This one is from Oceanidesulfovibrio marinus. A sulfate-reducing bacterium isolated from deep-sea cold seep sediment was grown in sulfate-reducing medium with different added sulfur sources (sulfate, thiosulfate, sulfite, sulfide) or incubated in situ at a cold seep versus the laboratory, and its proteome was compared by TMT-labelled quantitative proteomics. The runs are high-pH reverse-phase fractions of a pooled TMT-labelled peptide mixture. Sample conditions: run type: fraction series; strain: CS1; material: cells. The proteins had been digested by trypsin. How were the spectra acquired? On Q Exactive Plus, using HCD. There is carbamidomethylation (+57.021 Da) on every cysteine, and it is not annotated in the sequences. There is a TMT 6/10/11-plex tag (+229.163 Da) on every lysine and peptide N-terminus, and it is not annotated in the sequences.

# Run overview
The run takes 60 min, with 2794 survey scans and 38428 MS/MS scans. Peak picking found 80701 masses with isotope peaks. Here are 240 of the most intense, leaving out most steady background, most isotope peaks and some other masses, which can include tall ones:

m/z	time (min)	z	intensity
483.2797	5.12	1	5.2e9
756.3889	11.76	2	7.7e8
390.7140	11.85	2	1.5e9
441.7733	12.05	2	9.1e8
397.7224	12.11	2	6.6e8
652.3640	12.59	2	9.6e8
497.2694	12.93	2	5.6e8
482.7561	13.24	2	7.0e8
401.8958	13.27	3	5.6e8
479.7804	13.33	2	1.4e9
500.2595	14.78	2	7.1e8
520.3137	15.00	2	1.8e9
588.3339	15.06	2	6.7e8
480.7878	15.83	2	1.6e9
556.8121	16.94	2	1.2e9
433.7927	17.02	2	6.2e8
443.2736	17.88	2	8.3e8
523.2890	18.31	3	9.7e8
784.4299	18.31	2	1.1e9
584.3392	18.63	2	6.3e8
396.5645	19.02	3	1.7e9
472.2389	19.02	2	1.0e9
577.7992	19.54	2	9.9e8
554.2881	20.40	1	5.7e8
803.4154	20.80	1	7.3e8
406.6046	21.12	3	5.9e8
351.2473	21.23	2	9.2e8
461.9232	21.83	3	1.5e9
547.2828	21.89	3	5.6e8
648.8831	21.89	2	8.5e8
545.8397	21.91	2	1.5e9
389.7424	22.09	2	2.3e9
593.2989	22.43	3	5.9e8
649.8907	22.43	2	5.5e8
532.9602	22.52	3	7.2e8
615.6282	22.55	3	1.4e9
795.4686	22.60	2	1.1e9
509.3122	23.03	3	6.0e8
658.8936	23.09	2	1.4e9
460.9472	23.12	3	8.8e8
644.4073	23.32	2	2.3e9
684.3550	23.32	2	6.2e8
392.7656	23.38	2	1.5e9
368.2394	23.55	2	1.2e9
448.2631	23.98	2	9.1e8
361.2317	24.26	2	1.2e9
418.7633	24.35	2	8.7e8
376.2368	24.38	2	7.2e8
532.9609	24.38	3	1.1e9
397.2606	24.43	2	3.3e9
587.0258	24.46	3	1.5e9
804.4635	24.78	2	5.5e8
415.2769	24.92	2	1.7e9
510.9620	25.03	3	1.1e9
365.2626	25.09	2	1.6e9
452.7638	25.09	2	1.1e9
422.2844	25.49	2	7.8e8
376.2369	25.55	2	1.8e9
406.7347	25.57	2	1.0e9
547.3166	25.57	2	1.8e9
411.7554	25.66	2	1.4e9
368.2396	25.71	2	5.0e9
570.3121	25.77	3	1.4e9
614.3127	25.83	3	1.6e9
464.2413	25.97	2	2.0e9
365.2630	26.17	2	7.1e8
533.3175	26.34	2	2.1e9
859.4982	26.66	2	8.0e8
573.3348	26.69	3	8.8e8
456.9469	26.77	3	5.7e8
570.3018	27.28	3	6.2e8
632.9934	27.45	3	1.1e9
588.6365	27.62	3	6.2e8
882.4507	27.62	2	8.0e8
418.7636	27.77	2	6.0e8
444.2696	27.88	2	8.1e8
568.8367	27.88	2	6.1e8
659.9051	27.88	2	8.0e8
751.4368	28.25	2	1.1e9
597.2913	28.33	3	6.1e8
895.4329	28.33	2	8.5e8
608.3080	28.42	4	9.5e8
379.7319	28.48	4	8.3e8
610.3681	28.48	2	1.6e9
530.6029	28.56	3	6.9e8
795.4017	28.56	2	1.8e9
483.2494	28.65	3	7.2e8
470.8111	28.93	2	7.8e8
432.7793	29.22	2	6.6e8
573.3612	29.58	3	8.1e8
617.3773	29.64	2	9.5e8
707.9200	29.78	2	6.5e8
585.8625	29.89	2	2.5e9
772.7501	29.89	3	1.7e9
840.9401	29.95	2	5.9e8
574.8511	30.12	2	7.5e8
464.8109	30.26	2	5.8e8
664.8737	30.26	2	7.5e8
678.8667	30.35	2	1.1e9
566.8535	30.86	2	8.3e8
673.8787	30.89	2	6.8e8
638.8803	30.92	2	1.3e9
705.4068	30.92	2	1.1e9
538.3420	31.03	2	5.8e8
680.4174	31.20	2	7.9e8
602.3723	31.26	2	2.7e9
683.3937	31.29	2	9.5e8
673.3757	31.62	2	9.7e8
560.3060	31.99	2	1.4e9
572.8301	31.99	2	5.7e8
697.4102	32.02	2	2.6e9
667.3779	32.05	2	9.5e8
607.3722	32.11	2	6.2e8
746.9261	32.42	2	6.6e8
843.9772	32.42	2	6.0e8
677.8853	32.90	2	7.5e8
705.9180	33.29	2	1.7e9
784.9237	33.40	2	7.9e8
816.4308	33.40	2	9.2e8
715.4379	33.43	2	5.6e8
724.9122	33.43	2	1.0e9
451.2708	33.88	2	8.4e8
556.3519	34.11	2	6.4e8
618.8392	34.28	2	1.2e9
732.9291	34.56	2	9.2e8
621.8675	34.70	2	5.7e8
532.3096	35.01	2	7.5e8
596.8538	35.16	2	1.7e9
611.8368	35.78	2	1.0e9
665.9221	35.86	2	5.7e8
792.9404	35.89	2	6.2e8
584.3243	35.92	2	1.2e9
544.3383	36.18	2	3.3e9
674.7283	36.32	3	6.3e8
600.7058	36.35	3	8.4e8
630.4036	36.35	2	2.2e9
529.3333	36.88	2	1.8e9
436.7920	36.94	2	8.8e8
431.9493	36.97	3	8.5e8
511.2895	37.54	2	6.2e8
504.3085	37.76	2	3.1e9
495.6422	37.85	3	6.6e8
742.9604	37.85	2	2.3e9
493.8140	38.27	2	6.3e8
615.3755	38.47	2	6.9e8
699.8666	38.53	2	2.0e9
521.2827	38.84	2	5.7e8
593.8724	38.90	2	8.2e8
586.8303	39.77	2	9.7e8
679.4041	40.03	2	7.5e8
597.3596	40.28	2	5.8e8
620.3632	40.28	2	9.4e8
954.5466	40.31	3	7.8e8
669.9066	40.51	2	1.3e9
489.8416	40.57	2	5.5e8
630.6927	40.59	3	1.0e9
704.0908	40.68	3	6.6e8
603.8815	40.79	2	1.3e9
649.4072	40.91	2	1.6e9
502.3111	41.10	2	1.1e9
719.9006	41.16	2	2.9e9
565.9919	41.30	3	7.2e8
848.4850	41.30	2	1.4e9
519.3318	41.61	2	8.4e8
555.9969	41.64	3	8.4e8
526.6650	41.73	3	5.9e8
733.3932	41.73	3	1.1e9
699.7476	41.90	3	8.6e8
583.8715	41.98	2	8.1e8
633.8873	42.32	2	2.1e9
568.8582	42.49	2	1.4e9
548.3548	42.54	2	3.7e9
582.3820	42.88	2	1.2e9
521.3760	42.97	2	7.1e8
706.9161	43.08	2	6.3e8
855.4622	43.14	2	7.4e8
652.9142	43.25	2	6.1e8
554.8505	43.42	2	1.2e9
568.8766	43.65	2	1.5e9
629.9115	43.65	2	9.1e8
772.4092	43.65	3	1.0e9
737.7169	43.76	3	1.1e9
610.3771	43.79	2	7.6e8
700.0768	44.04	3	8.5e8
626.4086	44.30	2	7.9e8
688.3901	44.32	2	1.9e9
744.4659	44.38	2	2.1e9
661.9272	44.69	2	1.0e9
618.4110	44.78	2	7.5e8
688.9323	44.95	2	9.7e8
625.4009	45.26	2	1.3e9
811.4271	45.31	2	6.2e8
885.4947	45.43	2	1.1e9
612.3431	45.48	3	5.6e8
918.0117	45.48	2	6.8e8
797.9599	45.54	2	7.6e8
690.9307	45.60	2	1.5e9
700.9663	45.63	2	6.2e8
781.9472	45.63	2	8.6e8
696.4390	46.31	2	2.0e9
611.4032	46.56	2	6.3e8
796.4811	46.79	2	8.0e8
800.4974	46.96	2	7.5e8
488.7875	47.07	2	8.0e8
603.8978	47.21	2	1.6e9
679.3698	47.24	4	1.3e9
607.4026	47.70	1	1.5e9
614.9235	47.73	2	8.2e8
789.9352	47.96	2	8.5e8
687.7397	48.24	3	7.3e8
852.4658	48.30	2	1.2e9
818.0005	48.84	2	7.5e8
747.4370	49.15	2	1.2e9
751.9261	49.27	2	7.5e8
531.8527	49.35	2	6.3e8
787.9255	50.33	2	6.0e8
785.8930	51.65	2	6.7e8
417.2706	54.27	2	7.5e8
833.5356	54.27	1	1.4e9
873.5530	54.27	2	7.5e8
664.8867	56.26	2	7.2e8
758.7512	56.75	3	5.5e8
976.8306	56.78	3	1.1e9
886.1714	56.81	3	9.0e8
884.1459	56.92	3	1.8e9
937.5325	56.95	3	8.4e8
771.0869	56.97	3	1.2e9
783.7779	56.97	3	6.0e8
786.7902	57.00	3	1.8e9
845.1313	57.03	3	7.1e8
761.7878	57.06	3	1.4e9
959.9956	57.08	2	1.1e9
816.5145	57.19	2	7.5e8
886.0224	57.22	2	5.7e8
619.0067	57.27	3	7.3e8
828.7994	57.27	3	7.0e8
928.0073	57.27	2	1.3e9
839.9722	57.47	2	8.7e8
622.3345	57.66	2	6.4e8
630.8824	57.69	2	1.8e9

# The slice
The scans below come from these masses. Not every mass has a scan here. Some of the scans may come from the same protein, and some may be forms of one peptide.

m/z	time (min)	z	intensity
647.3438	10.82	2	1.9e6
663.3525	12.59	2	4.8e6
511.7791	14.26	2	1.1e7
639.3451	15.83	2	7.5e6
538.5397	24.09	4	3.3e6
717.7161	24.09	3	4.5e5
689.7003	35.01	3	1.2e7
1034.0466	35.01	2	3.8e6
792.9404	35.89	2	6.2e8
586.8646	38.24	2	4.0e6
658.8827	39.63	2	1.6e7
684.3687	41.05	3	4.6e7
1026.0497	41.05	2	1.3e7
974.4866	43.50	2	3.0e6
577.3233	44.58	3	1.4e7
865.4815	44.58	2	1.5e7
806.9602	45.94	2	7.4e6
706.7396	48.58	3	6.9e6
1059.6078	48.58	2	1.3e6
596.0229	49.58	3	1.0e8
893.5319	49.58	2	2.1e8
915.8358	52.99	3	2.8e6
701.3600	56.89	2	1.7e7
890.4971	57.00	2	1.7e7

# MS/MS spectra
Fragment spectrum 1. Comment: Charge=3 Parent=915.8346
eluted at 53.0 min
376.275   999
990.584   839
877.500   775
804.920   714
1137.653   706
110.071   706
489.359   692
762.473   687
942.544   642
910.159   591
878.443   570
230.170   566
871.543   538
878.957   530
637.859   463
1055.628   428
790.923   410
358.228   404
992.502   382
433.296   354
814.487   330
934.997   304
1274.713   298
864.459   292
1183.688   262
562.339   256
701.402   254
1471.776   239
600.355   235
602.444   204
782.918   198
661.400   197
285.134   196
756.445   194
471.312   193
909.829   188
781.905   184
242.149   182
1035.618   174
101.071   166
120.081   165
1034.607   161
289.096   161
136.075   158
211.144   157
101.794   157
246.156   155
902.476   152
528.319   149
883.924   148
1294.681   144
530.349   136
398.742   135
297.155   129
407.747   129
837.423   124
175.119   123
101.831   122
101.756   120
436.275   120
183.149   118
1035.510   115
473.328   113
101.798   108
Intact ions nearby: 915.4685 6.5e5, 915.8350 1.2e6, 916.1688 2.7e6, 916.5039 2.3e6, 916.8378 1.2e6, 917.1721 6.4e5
Hits: {"QIETLQIQCQHFIDCILK": "very high"}
From: Gfo/Idh/MocA family oxidoreductase (E8L03_01795, A0ABX6NBW3)
Peak labels: immonium Q (101.071), immonium H (110.071), immonium F (120.081), tag ion (230.170), internal LQ (242.149), internal HF (285.134), internal QC (289.096), b(1) (358.228), y(1) (376.275), b(2) (471.312), y(2) (489.359), b(3) (600.355), y(3) (602.444), y(8)++ (637.859), b(4) (701.402), y(4) (762.473), y(10)++ (781.905), b(11)++ (804.920), b(5) (814.487), y(11)-NH3++ (837.423), y(5) (877.500), y(12)++ (902.476), prec-H2O+++ (909.829), prec-NH3+++ (910.159), b(13)++ (934.997), b(6) (942.544), y(6) (990.584), b(14)++ (992.502), b(7) (1055.628), y(7) (1137.653), b(8) (1183.688), y(8) (1274.713), b(10) (1471.776)

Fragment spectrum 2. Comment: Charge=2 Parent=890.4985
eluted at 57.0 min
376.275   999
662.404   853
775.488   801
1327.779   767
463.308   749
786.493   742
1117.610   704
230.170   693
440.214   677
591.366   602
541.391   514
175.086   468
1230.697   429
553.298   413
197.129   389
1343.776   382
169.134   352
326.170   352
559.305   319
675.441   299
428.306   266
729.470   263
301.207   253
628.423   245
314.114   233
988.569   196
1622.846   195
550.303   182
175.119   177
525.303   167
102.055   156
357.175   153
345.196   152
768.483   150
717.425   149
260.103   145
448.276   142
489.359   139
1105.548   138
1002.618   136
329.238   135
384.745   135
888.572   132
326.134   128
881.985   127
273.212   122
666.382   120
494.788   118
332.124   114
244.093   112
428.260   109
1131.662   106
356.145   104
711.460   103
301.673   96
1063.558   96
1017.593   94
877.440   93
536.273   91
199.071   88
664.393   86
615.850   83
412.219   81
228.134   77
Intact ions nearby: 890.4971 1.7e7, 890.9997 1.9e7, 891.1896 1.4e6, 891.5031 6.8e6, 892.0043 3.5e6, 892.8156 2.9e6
Hits: {"AFWENIDWLK": "high"}
From: TAXI family TRAP transporter solute-binding subunit (DQK91_08805, A0A6P1ZHM4)
Peak labels: immonium E (102.055), tag ion (230.170), a(1) (273.212), b(1) (301.207), y(1) (376.275), b(2) (448.276), y(2) (489.359), y(3) (675.441), b(5) (877.440), prec-NH3++ (881.985), y(6) (1017.593), b(7) (1105.548)

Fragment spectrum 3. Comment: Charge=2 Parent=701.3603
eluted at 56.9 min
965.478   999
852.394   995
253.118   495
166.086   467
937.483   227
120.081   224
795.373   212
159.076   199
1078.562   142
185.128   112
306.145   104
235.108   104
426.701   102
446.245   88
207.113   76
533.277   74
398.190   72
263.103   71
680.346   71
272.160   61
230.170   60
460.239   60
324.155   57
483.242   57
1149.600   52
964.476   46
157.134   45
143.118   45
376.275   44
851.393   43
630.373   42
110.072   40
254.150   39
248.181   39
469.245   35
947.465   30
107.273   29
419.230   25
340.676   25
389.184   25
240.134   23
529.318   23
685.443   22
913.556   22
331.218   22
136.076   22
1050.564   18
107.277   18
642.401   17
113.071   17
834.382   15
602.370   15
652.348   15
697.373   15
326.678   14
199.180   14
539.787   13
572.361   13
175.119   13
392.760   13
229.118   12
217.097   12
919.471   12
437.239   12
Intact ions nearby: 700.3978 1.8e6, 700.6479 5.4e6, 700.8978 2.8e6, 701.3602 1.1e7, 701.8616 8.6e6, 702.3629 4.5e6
Hits: {"TDSFDGIIASF": "very high"}
From: Uncharacterized protein (E8L03_01090, A0ABX6NBP9)
Peak labels: immonium F (120.081), internal IA-CO (157.134), internal AS (159.076), y(1) (166.086), internal IA (185.128), tag ion (230.170), y(2)-H2O (235.108), y(2) (253.118), internal IAS-H2O (254.150), internal FD (263.103), internal IAS (272.160), y(3)-H2O (306.145), y(3) (324.155), b(1) (331.218), y(4)-H2O (419.230), y(4) (437.239), b(2) (446.245), b(3) (533.277), a(4) (652.348), b(4) (680.346), b(5) (795.373), b(6)-H2O (834.382), b(6) (852.394), a(7) (937.483), b(7)-H2O (947.465), b(7) (965.478), a(8) (1050.564), b(8) (1078.562), b(9) (1149.600)

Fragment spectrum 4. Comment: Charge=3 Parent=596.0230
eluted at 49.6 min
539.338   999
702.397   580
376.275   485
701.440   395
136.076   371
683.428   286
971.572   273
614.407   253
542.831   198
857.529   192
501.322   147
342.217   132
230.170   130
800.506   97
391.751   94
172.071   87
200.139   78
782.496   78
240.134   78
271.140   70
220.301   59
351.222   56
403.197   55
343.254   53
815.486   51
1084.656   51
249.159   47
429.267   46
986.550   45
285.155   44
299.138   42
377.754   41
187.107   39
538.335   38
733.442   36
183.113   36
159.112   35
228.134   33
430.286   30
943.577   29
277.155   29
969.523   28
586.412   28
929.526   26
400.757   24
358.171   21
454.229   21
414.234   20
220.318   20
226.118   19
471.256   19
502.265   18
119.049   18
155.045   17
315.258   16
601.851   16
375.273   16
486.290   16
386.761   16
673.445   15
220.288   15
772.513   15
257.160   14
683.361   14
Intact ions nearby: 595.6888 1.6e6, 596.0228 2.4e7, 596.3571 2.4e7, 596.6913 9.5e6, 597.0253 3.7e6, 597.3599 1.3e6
Hits: {"LSALSVGNLYYK": "very high"}
From: ATP synthase epsilon chain (atpC, A0A6P1ZNR2)
Peak labels: immonium Y (136.076), internal SV-CO (159.112), internal GN (172.071), internal SV (187.107), internal NL-CO (200.139), internal NL (228.134), tag ion (230.170), internal LY-CO (249.159), internal VGN (271.140), internal LY (277.155), internal GNL (285.155), a(1) (315.258), b(1) (343.254), internal SVGN (358.171), y(1) (376.275), b(2) (430.286), b(3) (501.322), y(2) (539.338), a(4) (586.412), b(4) (614.407), a(5) (673.445), b(5)-H2O (683.428), b(5) (701.440), y(3) (702.397), a(6) (772.513), b(6)-H2O (782.496), b(6) (800.506), y(4) (815.486), b(7) (857.529), y(5) (929.526), a(8) (943.577), y(6)-NH3 (969.523), b(8) (971.572), y(6) (986.550), b(9) (1084.656)

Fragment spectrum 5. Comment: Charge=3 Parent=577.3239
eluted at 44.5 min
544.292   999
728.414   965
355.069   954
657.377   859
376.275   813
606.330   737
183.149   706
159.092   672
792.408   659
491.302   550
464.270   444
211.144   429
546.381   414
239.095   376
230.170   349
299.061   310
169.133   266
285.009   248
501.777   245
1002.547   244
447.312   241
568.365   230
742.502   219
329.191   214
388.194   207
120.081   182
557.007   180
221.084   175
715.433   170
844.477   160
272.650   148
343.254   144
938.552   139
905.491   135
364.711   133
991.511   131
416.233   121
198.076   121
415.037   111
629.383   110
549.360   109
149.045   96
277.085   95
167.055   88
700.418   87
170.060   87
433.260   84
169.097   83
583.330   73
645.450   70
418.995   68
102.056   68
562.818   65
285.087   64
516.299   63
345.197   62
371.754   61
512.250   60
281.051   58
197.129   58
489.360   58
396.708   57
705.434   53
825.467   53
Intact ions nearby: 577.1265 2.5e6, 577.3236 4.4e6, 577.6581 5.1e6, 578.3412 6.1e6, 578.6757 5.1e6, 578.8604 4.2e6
Hits: {"DAQLAPLWDDK": "very high"}
From: Uncharacterized protein (E8L03_01090, A0ABX6NBP9)
Peak labels: immonium W (159.092), internal AP (169.097), internal PL-CO (183.149), internal PL (211.144), tag ion (230.170), b(1) (345.197), y(1) (376.275), y(4)-NH3++ (388.194), y(4)++ (396.708), b(2) (416.233), y(2) (491.302), y(6)++ (501.777), internal PLWD (512.250), a(3) (516.299), b(3) (544.292), y(3) (606.330), a(4) (629.383), b(4) (657.377), a(5) (700.418), b(5) (728.414), y(4) (792.408), b(6) (825.467), y(5) (905.491), b(7) (938.552), y(6) (1002.547)

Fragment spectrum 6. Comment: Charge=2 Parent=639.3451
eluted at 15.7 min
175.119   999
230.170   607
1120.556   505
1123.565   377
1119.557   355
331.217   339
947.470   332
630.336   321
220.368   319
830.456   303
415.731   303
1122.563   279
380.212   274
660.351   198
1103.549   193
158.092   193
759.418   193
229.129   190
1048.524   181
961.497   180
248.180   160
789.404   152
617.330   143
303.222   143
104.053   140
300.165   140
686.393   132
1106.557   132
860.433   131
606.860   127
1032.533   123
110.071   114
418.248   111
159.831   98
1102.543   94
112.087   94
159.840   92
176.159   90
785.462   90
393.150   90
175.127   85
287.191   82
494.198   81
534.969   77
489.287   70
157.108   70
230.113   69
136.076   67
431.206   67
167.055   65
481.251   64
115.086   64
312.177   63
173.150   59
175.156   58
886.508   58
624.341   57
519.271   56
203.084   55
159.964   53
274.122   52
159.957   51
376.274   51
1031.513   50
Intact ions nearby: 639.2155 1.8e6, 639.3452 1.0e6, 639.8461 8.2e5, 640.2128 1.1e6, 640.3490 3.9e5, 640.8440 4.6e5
Hits: {"TSAGNVAMAAR": "very high"}
From: Transcriptional regulator (DQK91_08110, A0A6P1ZIC0)
Peak labels: immonium M (104.053), immonium R-NH3 (112.087), y(1)-H2O (157.108), y(1)-NH3 (158.092), y(1) (175.119), internal AM (203.084), y(2)-NH3 (229.129), tag ion (230.170), internal AMA (274.122), y(3)-NH3 (300.165), a(1) (303.222), b(1) (331.217), b(2) (418.248), y(4)-NH3 (431.206), b(3) (489.287), y(5) (519.271), prec-H2O++ (630.336), b(5) (660.351), b(6) (759.418), y(8) (789.404), b(7) (830.456), y(9) (860.433), y(10) (947.470), b(8) (961.497), b(9) (1032.533)

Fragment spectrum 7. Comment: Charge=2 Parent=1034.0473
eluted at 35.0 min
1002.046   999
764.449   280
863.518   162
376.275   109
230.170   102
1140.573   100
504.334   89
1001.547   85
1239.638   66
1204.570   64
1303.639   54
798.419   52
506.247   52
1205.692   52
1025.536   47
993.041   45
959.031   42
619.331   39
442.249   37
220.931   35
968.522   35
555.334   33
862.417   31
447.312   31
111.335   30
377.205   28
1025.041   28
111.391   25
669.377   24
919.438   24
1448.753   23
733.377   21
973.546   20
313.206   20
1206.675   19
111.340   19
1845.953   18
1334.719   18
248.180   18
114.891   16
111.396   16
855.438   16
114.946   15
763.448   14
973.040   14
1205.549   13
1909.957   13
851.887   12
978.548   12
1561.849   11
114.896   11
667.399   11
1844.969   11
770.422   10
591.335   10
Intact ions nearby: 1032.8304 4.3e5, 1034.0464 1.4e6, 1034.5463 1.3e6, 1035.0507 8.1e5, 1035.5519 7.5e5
Hits: {"M(ox)EINEGIGDVPYGAK": "very high"}
From: Uncharacterized protein (E8L03_01090, A0ABX6NBP9)
Peak labels: tag ion (230.170), y(1) (376.275), b(1) (377.205), b(2)-CH4SO (442.249), y(2) (447.312), y(3) (504.334), b(2) (506.247), b(3)-CH4SO (555.334), a(3) (591.335), b(3) (619.331), y(4) (667.399), b(4)-CH4SO (669.377), b(4) (733.377), y(5) (764.449), b(5)-CH4SO (798.419), b(6)-CH4SO (855.438), b(5) (862.417), y(6) (863.518), b(6) (919.438), b(7)-CH4SO (968.522), y(7) (978.548), prec-CH4SO++ (1002.046), prec-H2O++ (1025.041), prec-NH3++ (1025.536), b(9)-CH4SO (1140.573), b(9) (1204.570), b(10)-CH4SO (1239.638), b(10) (1303.639), y(11) (1334.719), y(12) (1448.753), y(13) (1561.849)

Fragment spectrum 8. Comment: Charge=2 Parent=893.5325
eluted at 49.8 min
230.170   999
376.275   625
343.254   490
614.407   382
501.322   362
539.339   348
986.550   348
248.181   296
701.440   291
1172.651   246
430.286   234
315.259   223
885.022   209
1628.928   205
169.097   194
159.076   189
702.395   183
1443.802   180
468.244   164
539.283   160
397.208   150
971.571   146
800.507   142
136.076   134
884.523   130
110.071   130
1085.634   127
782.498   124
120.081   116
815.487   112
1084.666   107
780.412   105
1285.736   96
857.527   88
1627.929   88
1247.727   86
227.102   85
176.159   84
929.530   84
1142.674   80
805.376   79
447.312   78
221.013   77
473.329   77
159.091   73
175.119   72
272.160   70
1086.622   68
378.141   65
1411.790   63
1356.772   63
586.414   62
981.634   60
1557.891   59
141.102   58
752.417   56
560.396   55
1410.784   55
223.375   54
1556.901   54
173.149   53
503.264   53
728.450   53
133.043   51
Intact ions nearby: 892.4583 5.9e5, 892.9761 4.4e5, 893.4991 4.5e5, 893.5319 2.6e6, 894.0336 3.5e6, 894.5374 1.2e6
Same neutral mass as scan 4, in a different charge state and at about the same time. Shared peaks include that scan's b(7), b(8), b(9), y(1), y(2), y(4), y(5) and y(6).
Hits: {"LSALSVGNLYYK": "very high"}
From: ATP synthase epsilon chain (atpC, A0A6P1ZNR2)
Peak labels: immonium Y (136.076), internal SA (159.076), tag ion (230.170), internal SAL (272.160), a(1) (315.259), b(1) (343.254), y(1) (376.275), b(2) (430.286), a(3) (473.329), b(3) (501.322), y(2) (539.339), a(4) (586.414), b(4) (614.407), b(5) (701.440), b(6)-H2O (782.498), b(6) (800.507), y(4) (815.487), b(7) (857.527), prec-H2O++ (884.523), prec-NH3++ (885.022), y(5) (929.530), b(8) (971.571), y(6) (986.550), b(9) (1084.666), y(8) (1172.651), b(10) (1247.727), y(9) (1285.736), y(10) (1356.772), b(11) (1410.784), b(11) 13C (1411.790), y(11) (1443.802)

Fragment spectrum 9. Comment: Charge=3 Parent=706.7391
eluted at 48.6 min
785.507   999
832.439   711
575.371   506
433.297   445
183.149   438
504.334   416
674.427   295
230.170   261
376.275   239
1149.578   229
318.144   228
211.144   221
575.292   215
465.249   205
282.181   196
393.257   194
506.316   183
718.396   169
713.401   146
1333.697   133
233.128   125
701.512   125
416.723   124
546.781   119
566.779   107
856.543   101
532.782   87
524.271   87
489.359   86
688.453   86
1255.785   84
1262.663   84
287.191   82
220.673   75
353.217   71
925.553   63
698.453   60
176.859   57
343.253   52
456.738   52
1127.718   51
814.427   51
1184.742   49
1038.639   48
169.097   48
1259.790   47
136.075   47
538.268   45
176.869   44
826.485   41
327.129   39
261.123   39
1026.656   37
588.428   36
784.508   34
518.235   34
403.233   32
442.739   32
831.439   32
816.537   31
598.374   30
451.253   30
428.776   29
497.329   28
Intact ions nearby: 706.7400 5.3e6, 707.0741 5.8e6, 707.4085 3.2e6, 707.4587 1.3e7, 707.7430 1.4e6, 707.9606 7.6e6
Hits: {"IYPDNPYGLAPIAAGK": "very high"}
From: ABC transporter substrate-binding protein (E8L03_20535, A0ABX6NNF5)
Peak labels: immonium Y (136.075), internal AP (169.097), internal PI-CO (183.149), internal PI (211.144), tag ion (230.170), internal YP-CO (233.128), internal YP (261.123), internal LAP (282.181), internal PYG (318.144), internal PDN (327.129), b(1) (343.253), internal APIA (353.217), y(1) (376.275), y(6)++ (393.257), y(7)++ (428.776), y(2) (433.297), y(3) (504.334), b(2) (506.316), y(4) (575.371), y(5) (688.453), b(4) (718.396), y(6) (785.507), b(5)-H2O (814.427), b(5) (832.439), y(7) (856.543), y(9) (1026.656), b(8) (1149.578), b(9) (1262.663), b(10) (1333.697)

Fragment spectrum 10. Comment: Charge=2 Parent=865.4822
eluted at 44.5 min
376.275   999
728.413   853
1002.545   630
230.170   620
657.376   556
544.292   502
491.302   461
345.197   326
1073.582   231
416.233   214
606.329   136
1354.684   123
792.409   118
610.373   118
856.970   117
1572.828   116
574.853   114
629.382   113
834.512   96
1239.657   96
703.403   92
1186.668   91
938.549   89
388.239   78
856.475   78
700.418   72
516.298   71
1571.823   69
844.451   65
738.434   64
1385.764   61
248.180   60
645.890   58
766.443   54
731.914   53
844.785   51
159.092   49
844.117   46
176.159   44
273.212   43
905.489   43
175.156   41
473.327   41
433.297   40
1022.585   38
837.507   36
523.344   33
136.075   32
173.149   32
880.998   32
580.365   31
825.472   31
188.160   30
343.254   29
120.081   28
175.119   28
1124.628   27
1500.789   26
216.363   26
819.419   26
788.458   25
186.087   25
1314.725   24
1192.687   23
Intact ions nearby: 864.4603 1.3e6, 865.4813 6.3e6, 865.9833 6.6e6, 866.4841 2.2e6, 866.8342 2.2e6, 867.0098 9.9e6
Same neutral mass as scan 5, in a different charge state and at about the same time. Recurring here: scan 5's b(6), b(7), y(1), y(2), y(3), y(4), y(5) and y(6).
Hits: {"DAQLAPLWDDK": "very high"}
From: Uncharacterized protein (E8L03_01090, A0ABX6NBP9)
Peak labels: immonium W (159.092), tag ion (230.170), b(1) (345.197), y(1) (376.275), a(2) (388.239), b(2) (416.233), y(2) (491.302), a(3) (516.298), b(3) (544.292), y(3) (606.329), a(4) (629.382), b(4) (657.376), a(5) (700.418), b(5) (728.413), y(4) (792.409), b(6) (825.472), prec-H2O++ (856.475), prec-NH3++ (856.970), y(5) (905.489), b(7) (938.549), y(6) (1002.545), y(7) (1073.582), b(8) (1124.628), y(8) (1186.668), b(9) (1239.657), y(9) (1314.725), b(10) (1354.684), y(10) (1385.764)

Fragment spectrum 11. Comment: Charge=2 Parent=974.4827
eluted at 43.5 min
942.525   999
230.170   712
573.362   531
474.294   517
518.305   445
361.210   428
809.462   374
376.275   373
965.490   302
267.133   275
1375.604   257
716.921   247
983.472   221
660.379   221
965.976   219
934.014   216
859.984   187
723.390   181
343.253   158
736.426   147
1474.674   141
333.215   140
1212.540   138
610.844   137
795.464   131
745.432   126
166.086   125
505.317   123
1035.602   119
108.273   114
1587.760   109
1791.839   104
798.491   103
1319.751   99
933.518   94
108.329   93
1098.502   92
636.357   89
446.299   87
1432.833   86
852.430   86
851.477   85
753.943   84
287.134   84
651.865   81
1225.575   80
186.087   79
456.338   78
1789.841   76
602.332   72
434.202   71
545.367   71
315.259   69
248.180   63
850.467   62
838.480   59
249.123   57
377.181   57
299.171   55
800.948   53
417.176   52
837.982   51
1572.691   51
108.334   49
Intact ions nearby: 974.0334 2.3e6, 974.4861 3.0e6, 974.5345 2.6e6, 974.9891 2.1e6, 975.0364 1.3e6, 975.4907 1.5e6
Hits: {"MLVYNDMESMEK": "very high"}
From: Gfo/Idh/MocA family oxidoreductase (E8L03_01795, A0ABX6NBW3)
Peak labels: tag ion (230.170), a(1) (333.215), b(1) (361.210), y(1) (376.275), internal VYN (377.181), a(2) (446.299), b(2) (474.294), y(2) (505.317), a(3) (545.367), b(3) (573.362), y(3) (636.357), y(4) (723.390), b(4) (736.426), b(5) (850.467), y(5) (852.430), b(6) (965.490), prec-NH3++ (965.976), y(6) (983.472), y(7) (1098.502), y(8) (1212.540), b(8) (1225.575), y(9) (1375.604), y(10) (1474.674), b(11) (1572.691), y(11) (1587.760)

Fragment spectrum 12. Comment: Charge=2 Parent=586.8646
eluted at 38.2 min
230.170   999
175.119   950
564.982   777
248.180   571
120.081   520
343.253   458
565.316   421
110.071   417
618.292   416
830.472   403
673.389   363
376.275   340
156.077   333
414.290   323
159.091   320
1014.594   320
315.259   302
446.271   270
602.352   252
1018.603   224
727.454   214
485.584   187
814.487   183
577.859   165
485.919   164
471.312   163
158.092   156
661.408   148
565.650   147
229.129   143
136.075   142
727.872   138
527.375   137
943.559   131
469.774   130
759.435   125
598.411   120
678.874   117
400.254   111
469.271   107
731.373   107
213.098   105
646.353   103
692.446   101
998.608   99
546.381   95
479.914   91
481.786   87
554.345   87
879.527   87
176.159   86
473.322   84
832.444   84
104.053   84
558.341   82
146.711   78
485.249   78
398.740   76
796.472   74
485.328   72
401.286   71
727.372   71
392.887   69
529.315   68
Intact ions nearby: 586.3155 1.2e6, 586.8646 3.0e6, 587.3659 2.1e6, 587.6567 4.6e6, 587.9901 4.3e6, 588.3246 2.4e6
Hits: {"IAIAESLAR": "very high"}
From: Glycolate oxidase iron-sulfur subunit (DQK91_10960, A0A6P1ZHI5)
Peak labels: y(1)-NH3 (158.092), y(1) (175.119), y(2)-NH3 (229.129), tag ion (230.170), a(1) (315.259), b(1) (343.253), b(2) (414.290), y(4) (446.271), b(3) (527.375), prec-H2O++ (577.859), b(4) (598.411), y(6) (646.353), b(5) (727.454), y(7) (759.435), b(6)-H2O (796.472), b(6) (814.487), y(8) (830.472), b(8) (998.608)

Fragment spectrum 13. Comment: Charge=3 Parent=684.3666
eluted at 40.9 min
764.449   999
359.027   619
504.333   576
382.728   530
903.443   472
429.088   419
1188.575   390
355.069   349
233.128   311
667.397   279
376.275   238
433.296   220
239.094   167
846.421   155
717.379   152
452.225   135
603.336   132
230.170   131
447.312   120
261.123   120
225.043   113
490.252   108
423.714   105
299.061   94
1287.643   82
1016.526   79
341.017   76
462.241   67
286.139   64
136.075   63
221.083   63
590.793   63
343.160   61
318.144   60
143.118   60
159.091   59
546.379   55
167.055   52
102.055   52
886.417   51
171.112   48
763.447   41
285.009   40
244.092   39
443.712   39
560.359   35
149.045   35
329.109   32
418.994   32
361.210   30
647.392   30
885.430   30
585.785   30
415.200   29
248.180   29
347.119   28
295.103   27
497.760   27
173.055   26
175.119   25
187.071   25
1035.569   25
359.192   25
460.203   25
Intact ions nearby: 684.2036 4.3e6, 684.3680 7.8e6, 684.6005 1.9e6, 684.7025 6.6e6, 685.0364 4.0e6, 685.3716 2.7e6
Against scan 7, the neutral mass is about 16.00 Da lighter. Shared peaks include scan 7's y(1), y(2), y(3), y(4) and y(5). Shifted by that mass: that scan's b(1) to 361.210, b(2) to 490.252, b(3) to 603.336, b(4) to 717.379, b(5) to 846.421.
Hits: {"MEINEGIGDVPYGAK": "very high"}
From: Uncharacterized protein (E8L03_01090, A0ABX6NBP9)
Peak labels: immonium E (102.055), immonium Y (136.075), internal GI-CO (143.118), internal GI (171.112), internal GD (173.055), internal EG (187.071), tag ion (230.170), internal PY-CO (233.128), internal NE (244.092), internal PY (261.123), internal IGD (286.139), internal PYG (318.144), internal GIGD (343.160), b(1) (361.210), y(1) (376.275), y(5)++ (382.728), y(2) (447.312), b(2) (490.252), y(3) (504.333), b(3) (603.336), y(4) (667.397), b(4) (717.379), y(5) (764.449), b(5) (846.421), b(6)-H2O (885.430), b(6)-NH3 (886.417), b(6) (903.443), b(7) (1016.526), y(8) (1035.569), b(9) (1188.575), b(10) (1287.643)

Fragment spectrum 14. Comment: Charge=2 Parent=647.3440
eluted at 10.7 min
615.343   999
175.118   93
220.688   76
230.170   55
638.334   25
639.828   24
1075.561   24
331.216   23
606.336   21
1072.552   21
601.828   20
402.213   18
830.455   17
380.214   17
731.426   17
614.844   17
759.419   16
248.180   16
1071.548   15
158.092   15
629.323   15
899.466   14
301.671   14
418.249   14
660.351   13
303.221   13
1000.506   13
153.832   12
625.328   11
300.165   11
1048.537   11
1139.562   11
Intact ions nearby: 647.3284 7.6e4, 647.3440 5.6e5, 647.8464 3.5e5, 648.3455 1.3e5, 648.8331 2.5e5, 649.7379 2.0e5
Relative to scan 6, the neutral mass is about 16.00 Da heavier. Shared peaks include scan 6's b(1), b(2), b(5), b(6), b(7) and y(1).
Hits: {"TSAGNVAM(ox)AAR": "very high"}
From: Transcriptional regulator (DQK91_08110, A0A6P1ZIC0)
Peak labels: y(1)-NH3 (158.092), y(1) (175.118), tag ion (230.170), y(3)-NH3 (300.165), a(1) (303.221), b(1) (331.216), b(2) (418.249), prec-CH4SO++ (615.343), prec-H2O++ (638.334), b(5) (660.351), a(6) (731.426), b(6) (759.419), b(7) (830.455), y(10)-CH4SO (899.466)

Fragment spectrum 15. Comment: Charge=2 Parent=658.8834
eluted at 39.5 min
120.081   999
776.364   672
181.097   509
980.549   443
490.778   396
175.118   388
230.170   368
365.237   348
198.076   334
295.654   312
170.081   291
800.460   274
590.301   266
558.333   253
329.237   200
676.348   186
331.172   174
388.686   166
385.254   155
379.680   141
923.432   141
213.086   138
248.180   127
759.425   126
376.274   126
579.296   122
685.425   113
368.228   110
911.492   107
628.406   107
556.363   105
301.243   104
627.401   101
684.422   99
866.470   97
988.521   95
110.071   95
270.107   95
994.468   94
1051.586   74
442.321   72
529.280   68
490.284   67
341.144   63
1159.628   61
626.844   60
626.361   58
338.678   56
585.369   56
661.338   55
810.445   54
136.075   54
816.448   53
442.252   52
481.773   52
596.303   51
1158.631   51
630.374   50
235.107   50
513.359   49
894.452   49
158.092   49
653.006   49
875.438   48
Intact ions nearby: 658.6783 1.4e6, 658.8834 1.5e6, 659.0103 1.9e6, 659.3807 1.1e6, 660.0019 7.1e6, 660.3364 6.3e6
Hits: {"VIAMDGVNLR": "high"}
From: TlyA family RNA methyltransferase (E8L03_13885, A0ABX6NIH5)
Peak labels: y(1)-NH3 (158.092), y(1) (175.118), tag ion (230.170), a(1) (301.243), b(1) (329.237), b(2) (442.321), b(3) (513.359), y(5) (558.333), b(5) (759.425), b(6) (816.448), y(8) (875.438), y(9) (988.521)

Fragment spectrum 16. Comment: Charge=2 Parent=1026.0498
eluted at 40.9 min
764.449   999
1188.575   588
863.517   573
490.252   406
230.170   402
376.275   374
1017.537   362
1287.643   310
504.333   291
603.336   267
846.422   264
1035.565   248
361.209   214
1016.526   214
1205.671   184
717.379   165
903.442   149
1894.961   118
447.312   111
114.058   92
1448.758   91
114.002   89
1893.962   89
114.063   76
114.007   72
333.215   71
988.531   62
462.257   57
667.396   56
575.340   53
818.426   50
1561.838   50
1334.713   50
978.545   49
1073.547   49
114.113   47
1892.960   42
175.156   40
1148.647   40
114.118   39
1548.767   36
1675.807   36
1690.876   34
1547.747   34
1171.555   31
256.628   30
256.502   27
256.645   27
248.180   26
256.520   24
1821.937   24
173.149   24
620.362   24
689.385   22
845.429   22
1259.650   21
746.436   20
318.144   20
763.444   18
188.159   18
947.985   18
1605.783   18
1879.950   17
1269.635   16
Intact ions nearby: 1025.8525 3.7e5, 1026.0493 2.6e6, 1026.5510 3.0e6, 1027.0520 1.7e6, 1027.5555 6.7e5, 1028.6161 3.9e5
The same neutral mass as scan 13, at another charge and at about the same time. Shared peaks include scan 13's b(9), b(10), y(1), y(2), y(3), y(4), y(5) and y(8).
Hits: {"MEINEGIGDVPYGAK": "very high"}
From: Uncharacterized protein (E8L03_01090, A0ABX6NBP9)
Peak labels: tag ion (230.170), internal PYG (318.144), a(1) (333.215), b(1) (361.209), y(1) (376.275), y(2) (447.312), a(2) (462.257), b(2) (490.252), y(3) (504.333), a(3) (575.340), b(3) (603.336), y(4) (667.396), a(4) (689.385), b(4) (717.379), y(5) (764.449), a(5) (818.426), b(5) (846.422), y(6) (863.517), b(6) (903.442), y(7) (978.545), a(7) (988.531), b(7) (1016.526), prec-NH3++ (1017.537), y(8) (1035.565), b(8) (1073.547), y(9) (1148.647), b(9)-NH3 (1171.555), b(9) (1188.575), y(10) (1205.671), a(10) (1259.650), b(10)-H2O (1269.635), b(10) (1287.643), y(11) (1334.713), y(12) (1448.758), b(12) (1547.747), y(13) (1561.838), b(14) (1675.807), y(14) (1690.876)

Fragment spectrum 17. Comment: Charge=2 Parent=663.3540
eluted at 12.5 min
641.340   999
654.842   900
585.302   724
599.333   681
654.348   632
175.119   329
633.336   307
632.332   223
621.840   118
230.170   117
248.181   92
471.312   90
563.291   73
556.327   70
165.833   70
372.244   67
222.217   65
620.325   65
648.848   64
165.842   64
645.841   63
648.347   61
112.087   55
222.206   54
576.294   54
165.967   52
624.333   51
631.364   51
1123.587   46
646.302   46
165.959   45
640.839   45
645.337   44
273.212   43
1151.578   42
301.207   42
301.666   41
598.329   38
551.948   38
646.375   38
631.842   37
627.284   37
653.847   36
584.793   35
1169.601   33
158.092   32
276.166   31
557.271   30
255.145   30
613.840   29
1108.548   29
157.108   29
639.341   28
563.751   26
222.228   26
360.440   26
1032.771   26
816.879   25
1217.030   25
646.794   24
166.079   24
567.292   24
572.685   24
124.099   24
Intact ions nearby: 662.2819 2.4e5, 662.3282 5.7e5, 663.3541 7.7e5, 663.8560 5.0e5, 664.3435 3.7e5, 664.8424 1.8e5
Hits: no confident match

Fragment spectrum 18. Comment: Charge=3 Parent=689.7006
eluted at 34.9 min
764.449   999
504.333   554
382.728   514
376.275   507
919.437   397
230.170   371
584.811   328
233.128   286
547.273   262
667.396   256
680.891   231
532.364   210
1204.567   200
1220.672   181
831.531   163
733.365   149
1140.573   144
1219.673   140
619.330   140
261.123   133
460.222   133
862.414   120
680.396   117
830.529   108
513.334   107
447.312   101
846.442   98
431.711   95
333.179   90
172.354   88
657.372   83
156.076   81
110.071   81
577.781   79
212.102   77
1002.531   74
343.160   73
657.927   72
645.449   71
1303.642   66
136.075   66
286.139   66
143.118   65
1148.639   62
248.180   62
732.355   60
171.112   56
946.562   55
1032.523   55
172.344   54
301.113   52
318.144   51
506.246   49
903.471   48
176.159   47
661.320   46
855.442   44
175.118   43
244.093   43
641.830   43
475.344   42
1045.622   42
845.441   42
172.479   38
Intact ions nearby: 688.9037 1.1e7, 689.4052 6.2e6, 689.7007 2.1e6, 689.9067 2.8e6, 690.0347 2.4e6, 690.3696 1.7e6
The same neutral mass as scan 7, in a different charge state and at about the same time. The peaks in common include scan 7's b(6), b(9), b(10), y(1), y(2), y(3), y(4) and y(5).
Hits: {"M(ox)EINEGIGDVPYGAK": "very high"}
From: Uncharacterized protein (E8L03_01090, A0ABX6NBP9)
Peak labels: immonium Y (136.075), internal GI-CO (143.118), internal GI (171.112), tag ion (230.170), internal PY-CO (233.128), internal NE (244.093), internal PY (261.123), internal IGD (286.139), internal NEG (301.113), internal PYG (318.144), internal GIGD (343.160), y(1) (376.275), y(5)++ (382.728), y(2) (447.312), y(3) (504.333), b(2) (506.246), b(3) (619.330), y(4) (667.396), y(5) (764.449), b(6)-CH4SO (855.442), b(5) (862.414), b(6) (919.437), b(7) (1032.523), b(9)-CH4SO (1140.573), y(9) (1148.639), b(9) (1204.567), b(10) (1303.642)

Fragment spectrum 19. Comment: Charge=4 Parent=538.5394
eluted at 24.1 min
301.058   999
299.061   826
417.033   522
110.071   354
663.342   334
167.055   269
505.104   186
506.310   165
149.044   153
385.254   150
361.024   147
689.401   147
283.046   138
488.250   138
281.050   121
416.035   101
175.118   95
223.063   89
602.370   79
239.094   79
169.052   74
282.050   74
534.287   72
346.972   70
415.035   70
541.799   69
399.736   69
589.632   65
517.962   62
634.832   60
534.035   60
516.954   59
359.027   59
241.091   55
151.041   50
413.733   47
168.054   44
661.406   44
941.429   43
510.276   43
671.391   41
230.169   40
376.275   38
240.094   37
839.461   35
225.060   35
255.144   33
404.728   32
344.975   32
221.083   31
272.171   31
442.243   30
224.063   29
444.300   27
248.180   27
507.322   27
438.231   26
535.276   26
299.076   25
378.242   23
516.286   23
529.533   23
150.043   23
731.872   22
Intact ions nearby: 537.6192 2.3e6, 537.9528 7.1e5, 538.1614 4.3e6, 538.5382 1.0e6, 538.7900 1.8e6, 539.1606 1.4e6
Hits: {"TLTGSHGGESRPELDIPR": "very high"}
From: Dehydrogenase (E8L03_01225, A0ABX6NMC1)
Peak labels: immonium H (110.071), y(1) (175.118), tag ion (230.169), y(2)-NH3 (255.144), y(2) (272.171), y(3) (385.254), b(6)-H2O++ (404.728), b(6)++ (413.733), b(11)+++ (438.231), b(7)++ (442.243), b(2) (444.300), y(13)+++ (488.250), prec-H2O++++ (534.035), prec-NH3++++ (534.287), b(9)++ (535.276), y(9)++ (541.799), b(15)+++ (589.632), b(4) (602.370), y(11)++ (634.832), a(5) (661.406), y(12)++ (663.342), b(5)-H2O (671.391), b(5) (689.401), y(13)++ (731.872), y(7) (839.461)

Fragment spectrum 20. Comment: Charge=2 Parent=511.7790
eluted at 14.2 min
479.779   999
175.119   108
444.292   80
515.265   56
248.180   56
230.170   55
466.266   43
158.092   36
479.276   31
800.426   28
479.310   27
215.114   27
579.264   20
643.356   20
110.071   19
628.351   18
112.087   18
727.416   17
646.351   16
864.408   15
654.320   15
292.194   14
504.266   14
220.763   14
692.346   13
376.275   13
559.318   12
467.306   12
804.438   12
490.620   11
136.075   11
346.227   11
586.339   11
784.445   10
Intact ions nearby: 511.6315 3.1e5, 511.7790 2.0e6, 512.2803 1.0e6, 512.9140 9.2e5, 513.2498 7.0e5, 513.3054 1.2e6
Hits: {"M(ox)SDLVGR": "very high"}
From: TAXI family TRAP transporter solute-binding subunit (DQK91_08805, A0A6P1ZHM4)
Peak labels: immonium R-NH3 (112.087), y(1)-NH3 (158.092), y(1) (175.119), y(2)-NH3 (215.114), tag ion (230.170), y(4) (444.292), prec-CH4SO++ (479.779), b(3)-CH4SO (515.265), y(5) (559.318), b(3) (579.264), b(4)-CH4SO (628.351), y(6) (646.351), b(4) (692.346), b(5)-CH4SO (727.416)

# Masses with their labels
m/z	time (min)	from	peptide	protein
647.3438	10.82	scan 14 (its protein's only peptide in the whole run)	TSAGNVAM(ox)AAR	Transcriptional regulator (A0A6P1ZIC0) (rests on one peptide)
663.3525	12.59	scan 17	unknown	-
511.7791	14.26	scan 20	M(ox)SDLVGR	TAXI family TRAP transporter solute-binding subunit (A0A6P1ZHM4)
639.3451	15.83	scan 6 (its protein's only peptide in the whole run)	TSAGNVAMAAR	Transcriptional regulator (A0A6P1ZIC0) (rests on one peptide)
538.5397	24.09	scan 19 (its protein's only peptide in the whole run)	TLTGSHGGESRPELDIPR	Dehydrogenase (A0ABX6NMC1) (rests on one peptide)
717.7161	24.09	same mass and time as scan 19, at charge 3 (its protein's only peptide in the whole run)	TLTGSHGGESRPELDIPR	Dehydrogenase (A0ABX6NMC1) (rests on one peptide)
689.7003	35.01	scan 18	M(ox)EINEGIGDVPYGAK	Uncharacterized protein (A0ABX6NBP9)
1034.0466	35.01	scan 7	M(ox)EINEGIGDVPYGAK	Uncharacterized protein (A0ABX6NBP9)
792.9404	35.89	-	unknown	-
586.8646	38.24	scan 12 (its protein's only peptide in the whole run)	IAIAESLAR	Glycolate oxidase iron-sulfur subunit (A0A6P1ZHI5) (rests on one peptide)
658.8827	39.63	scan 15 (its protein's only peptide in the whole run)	VIAMDGVNLR	TlyA family RNA methyltransferase (A0ABX6NIH5) (rests on one peptide)
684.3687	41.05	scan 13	MEINEGIGDVPYGAK	Uncharacterized protein (A0ABX6NBP9)
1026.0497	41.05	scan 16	MEINEGIGDVPYGAK	Uncharacterized protein (A0ABX6NBP9)
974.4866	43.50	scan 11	MLVYNDMESMEK	Gfo/Idh/MocA family oxidoreductase (A0ABX6NBW3)
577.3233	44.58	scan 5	DAQLAPLWDDK	Uncharacterized protein (A0ABX6NBP9)
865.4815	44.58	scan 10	DAQLAPLWDDK	Uncharacterized protein (A0ABX6NBP9)
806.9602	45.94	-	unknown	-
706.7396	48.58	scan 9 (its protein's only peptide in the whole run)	IYPDNPYGLAPIAAGK	ABC transporter substrate-binding protein (A0ABX6NNF5) (rests on one peptide)
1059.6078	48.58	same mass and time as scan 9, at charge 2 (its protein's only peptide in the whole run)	IYPDNPYGLAPIAAGK	ABC transporter substrate-binding protein (A0ABX6NNF5) (rests on one peptide)
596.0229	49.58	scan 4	LSALSVGNLYYK	atpC
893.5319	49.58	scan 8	LSALSVGNLYYK	atpC
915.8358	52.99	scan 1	QIETLQIQCQHFIDCILK	Gfo/Idh/MocA family oxidoreductase (A0ABX6NBW3)
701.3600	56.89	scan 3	TDSFDGIIASF	Uncharacterized protein (A0ABX6NBP9)
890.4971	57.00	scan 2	AFWENIDWLK	TAXI family TRAP transporter solute-binding subunit (A0A6P1ZHM4)

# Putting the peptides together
- Scans 1 and 11: 2 peptides of Gfo/Idh/MocA family oxidoreductase (E8L03_01795, A0ABX6NBW3). These scans cover residues 237-248 and 284-301 of its 346 residues.
- Scans 2 and 20: 2 peptides of TAXI family TRAP transporter solute-binding subunit (DQK91_08805, A0A6P1ZHM4). These scans cover residues 140-146 and 280-289 of its 325 residues.
- Scans 3, 5, 7, 10, 13, 16 and 18: 3 peptides of Uncharacterized protein (E8L03_01090, A0ABX6NBP9). These scans cover residues 26-40, 52-62 and 108-118 of its 173 residues.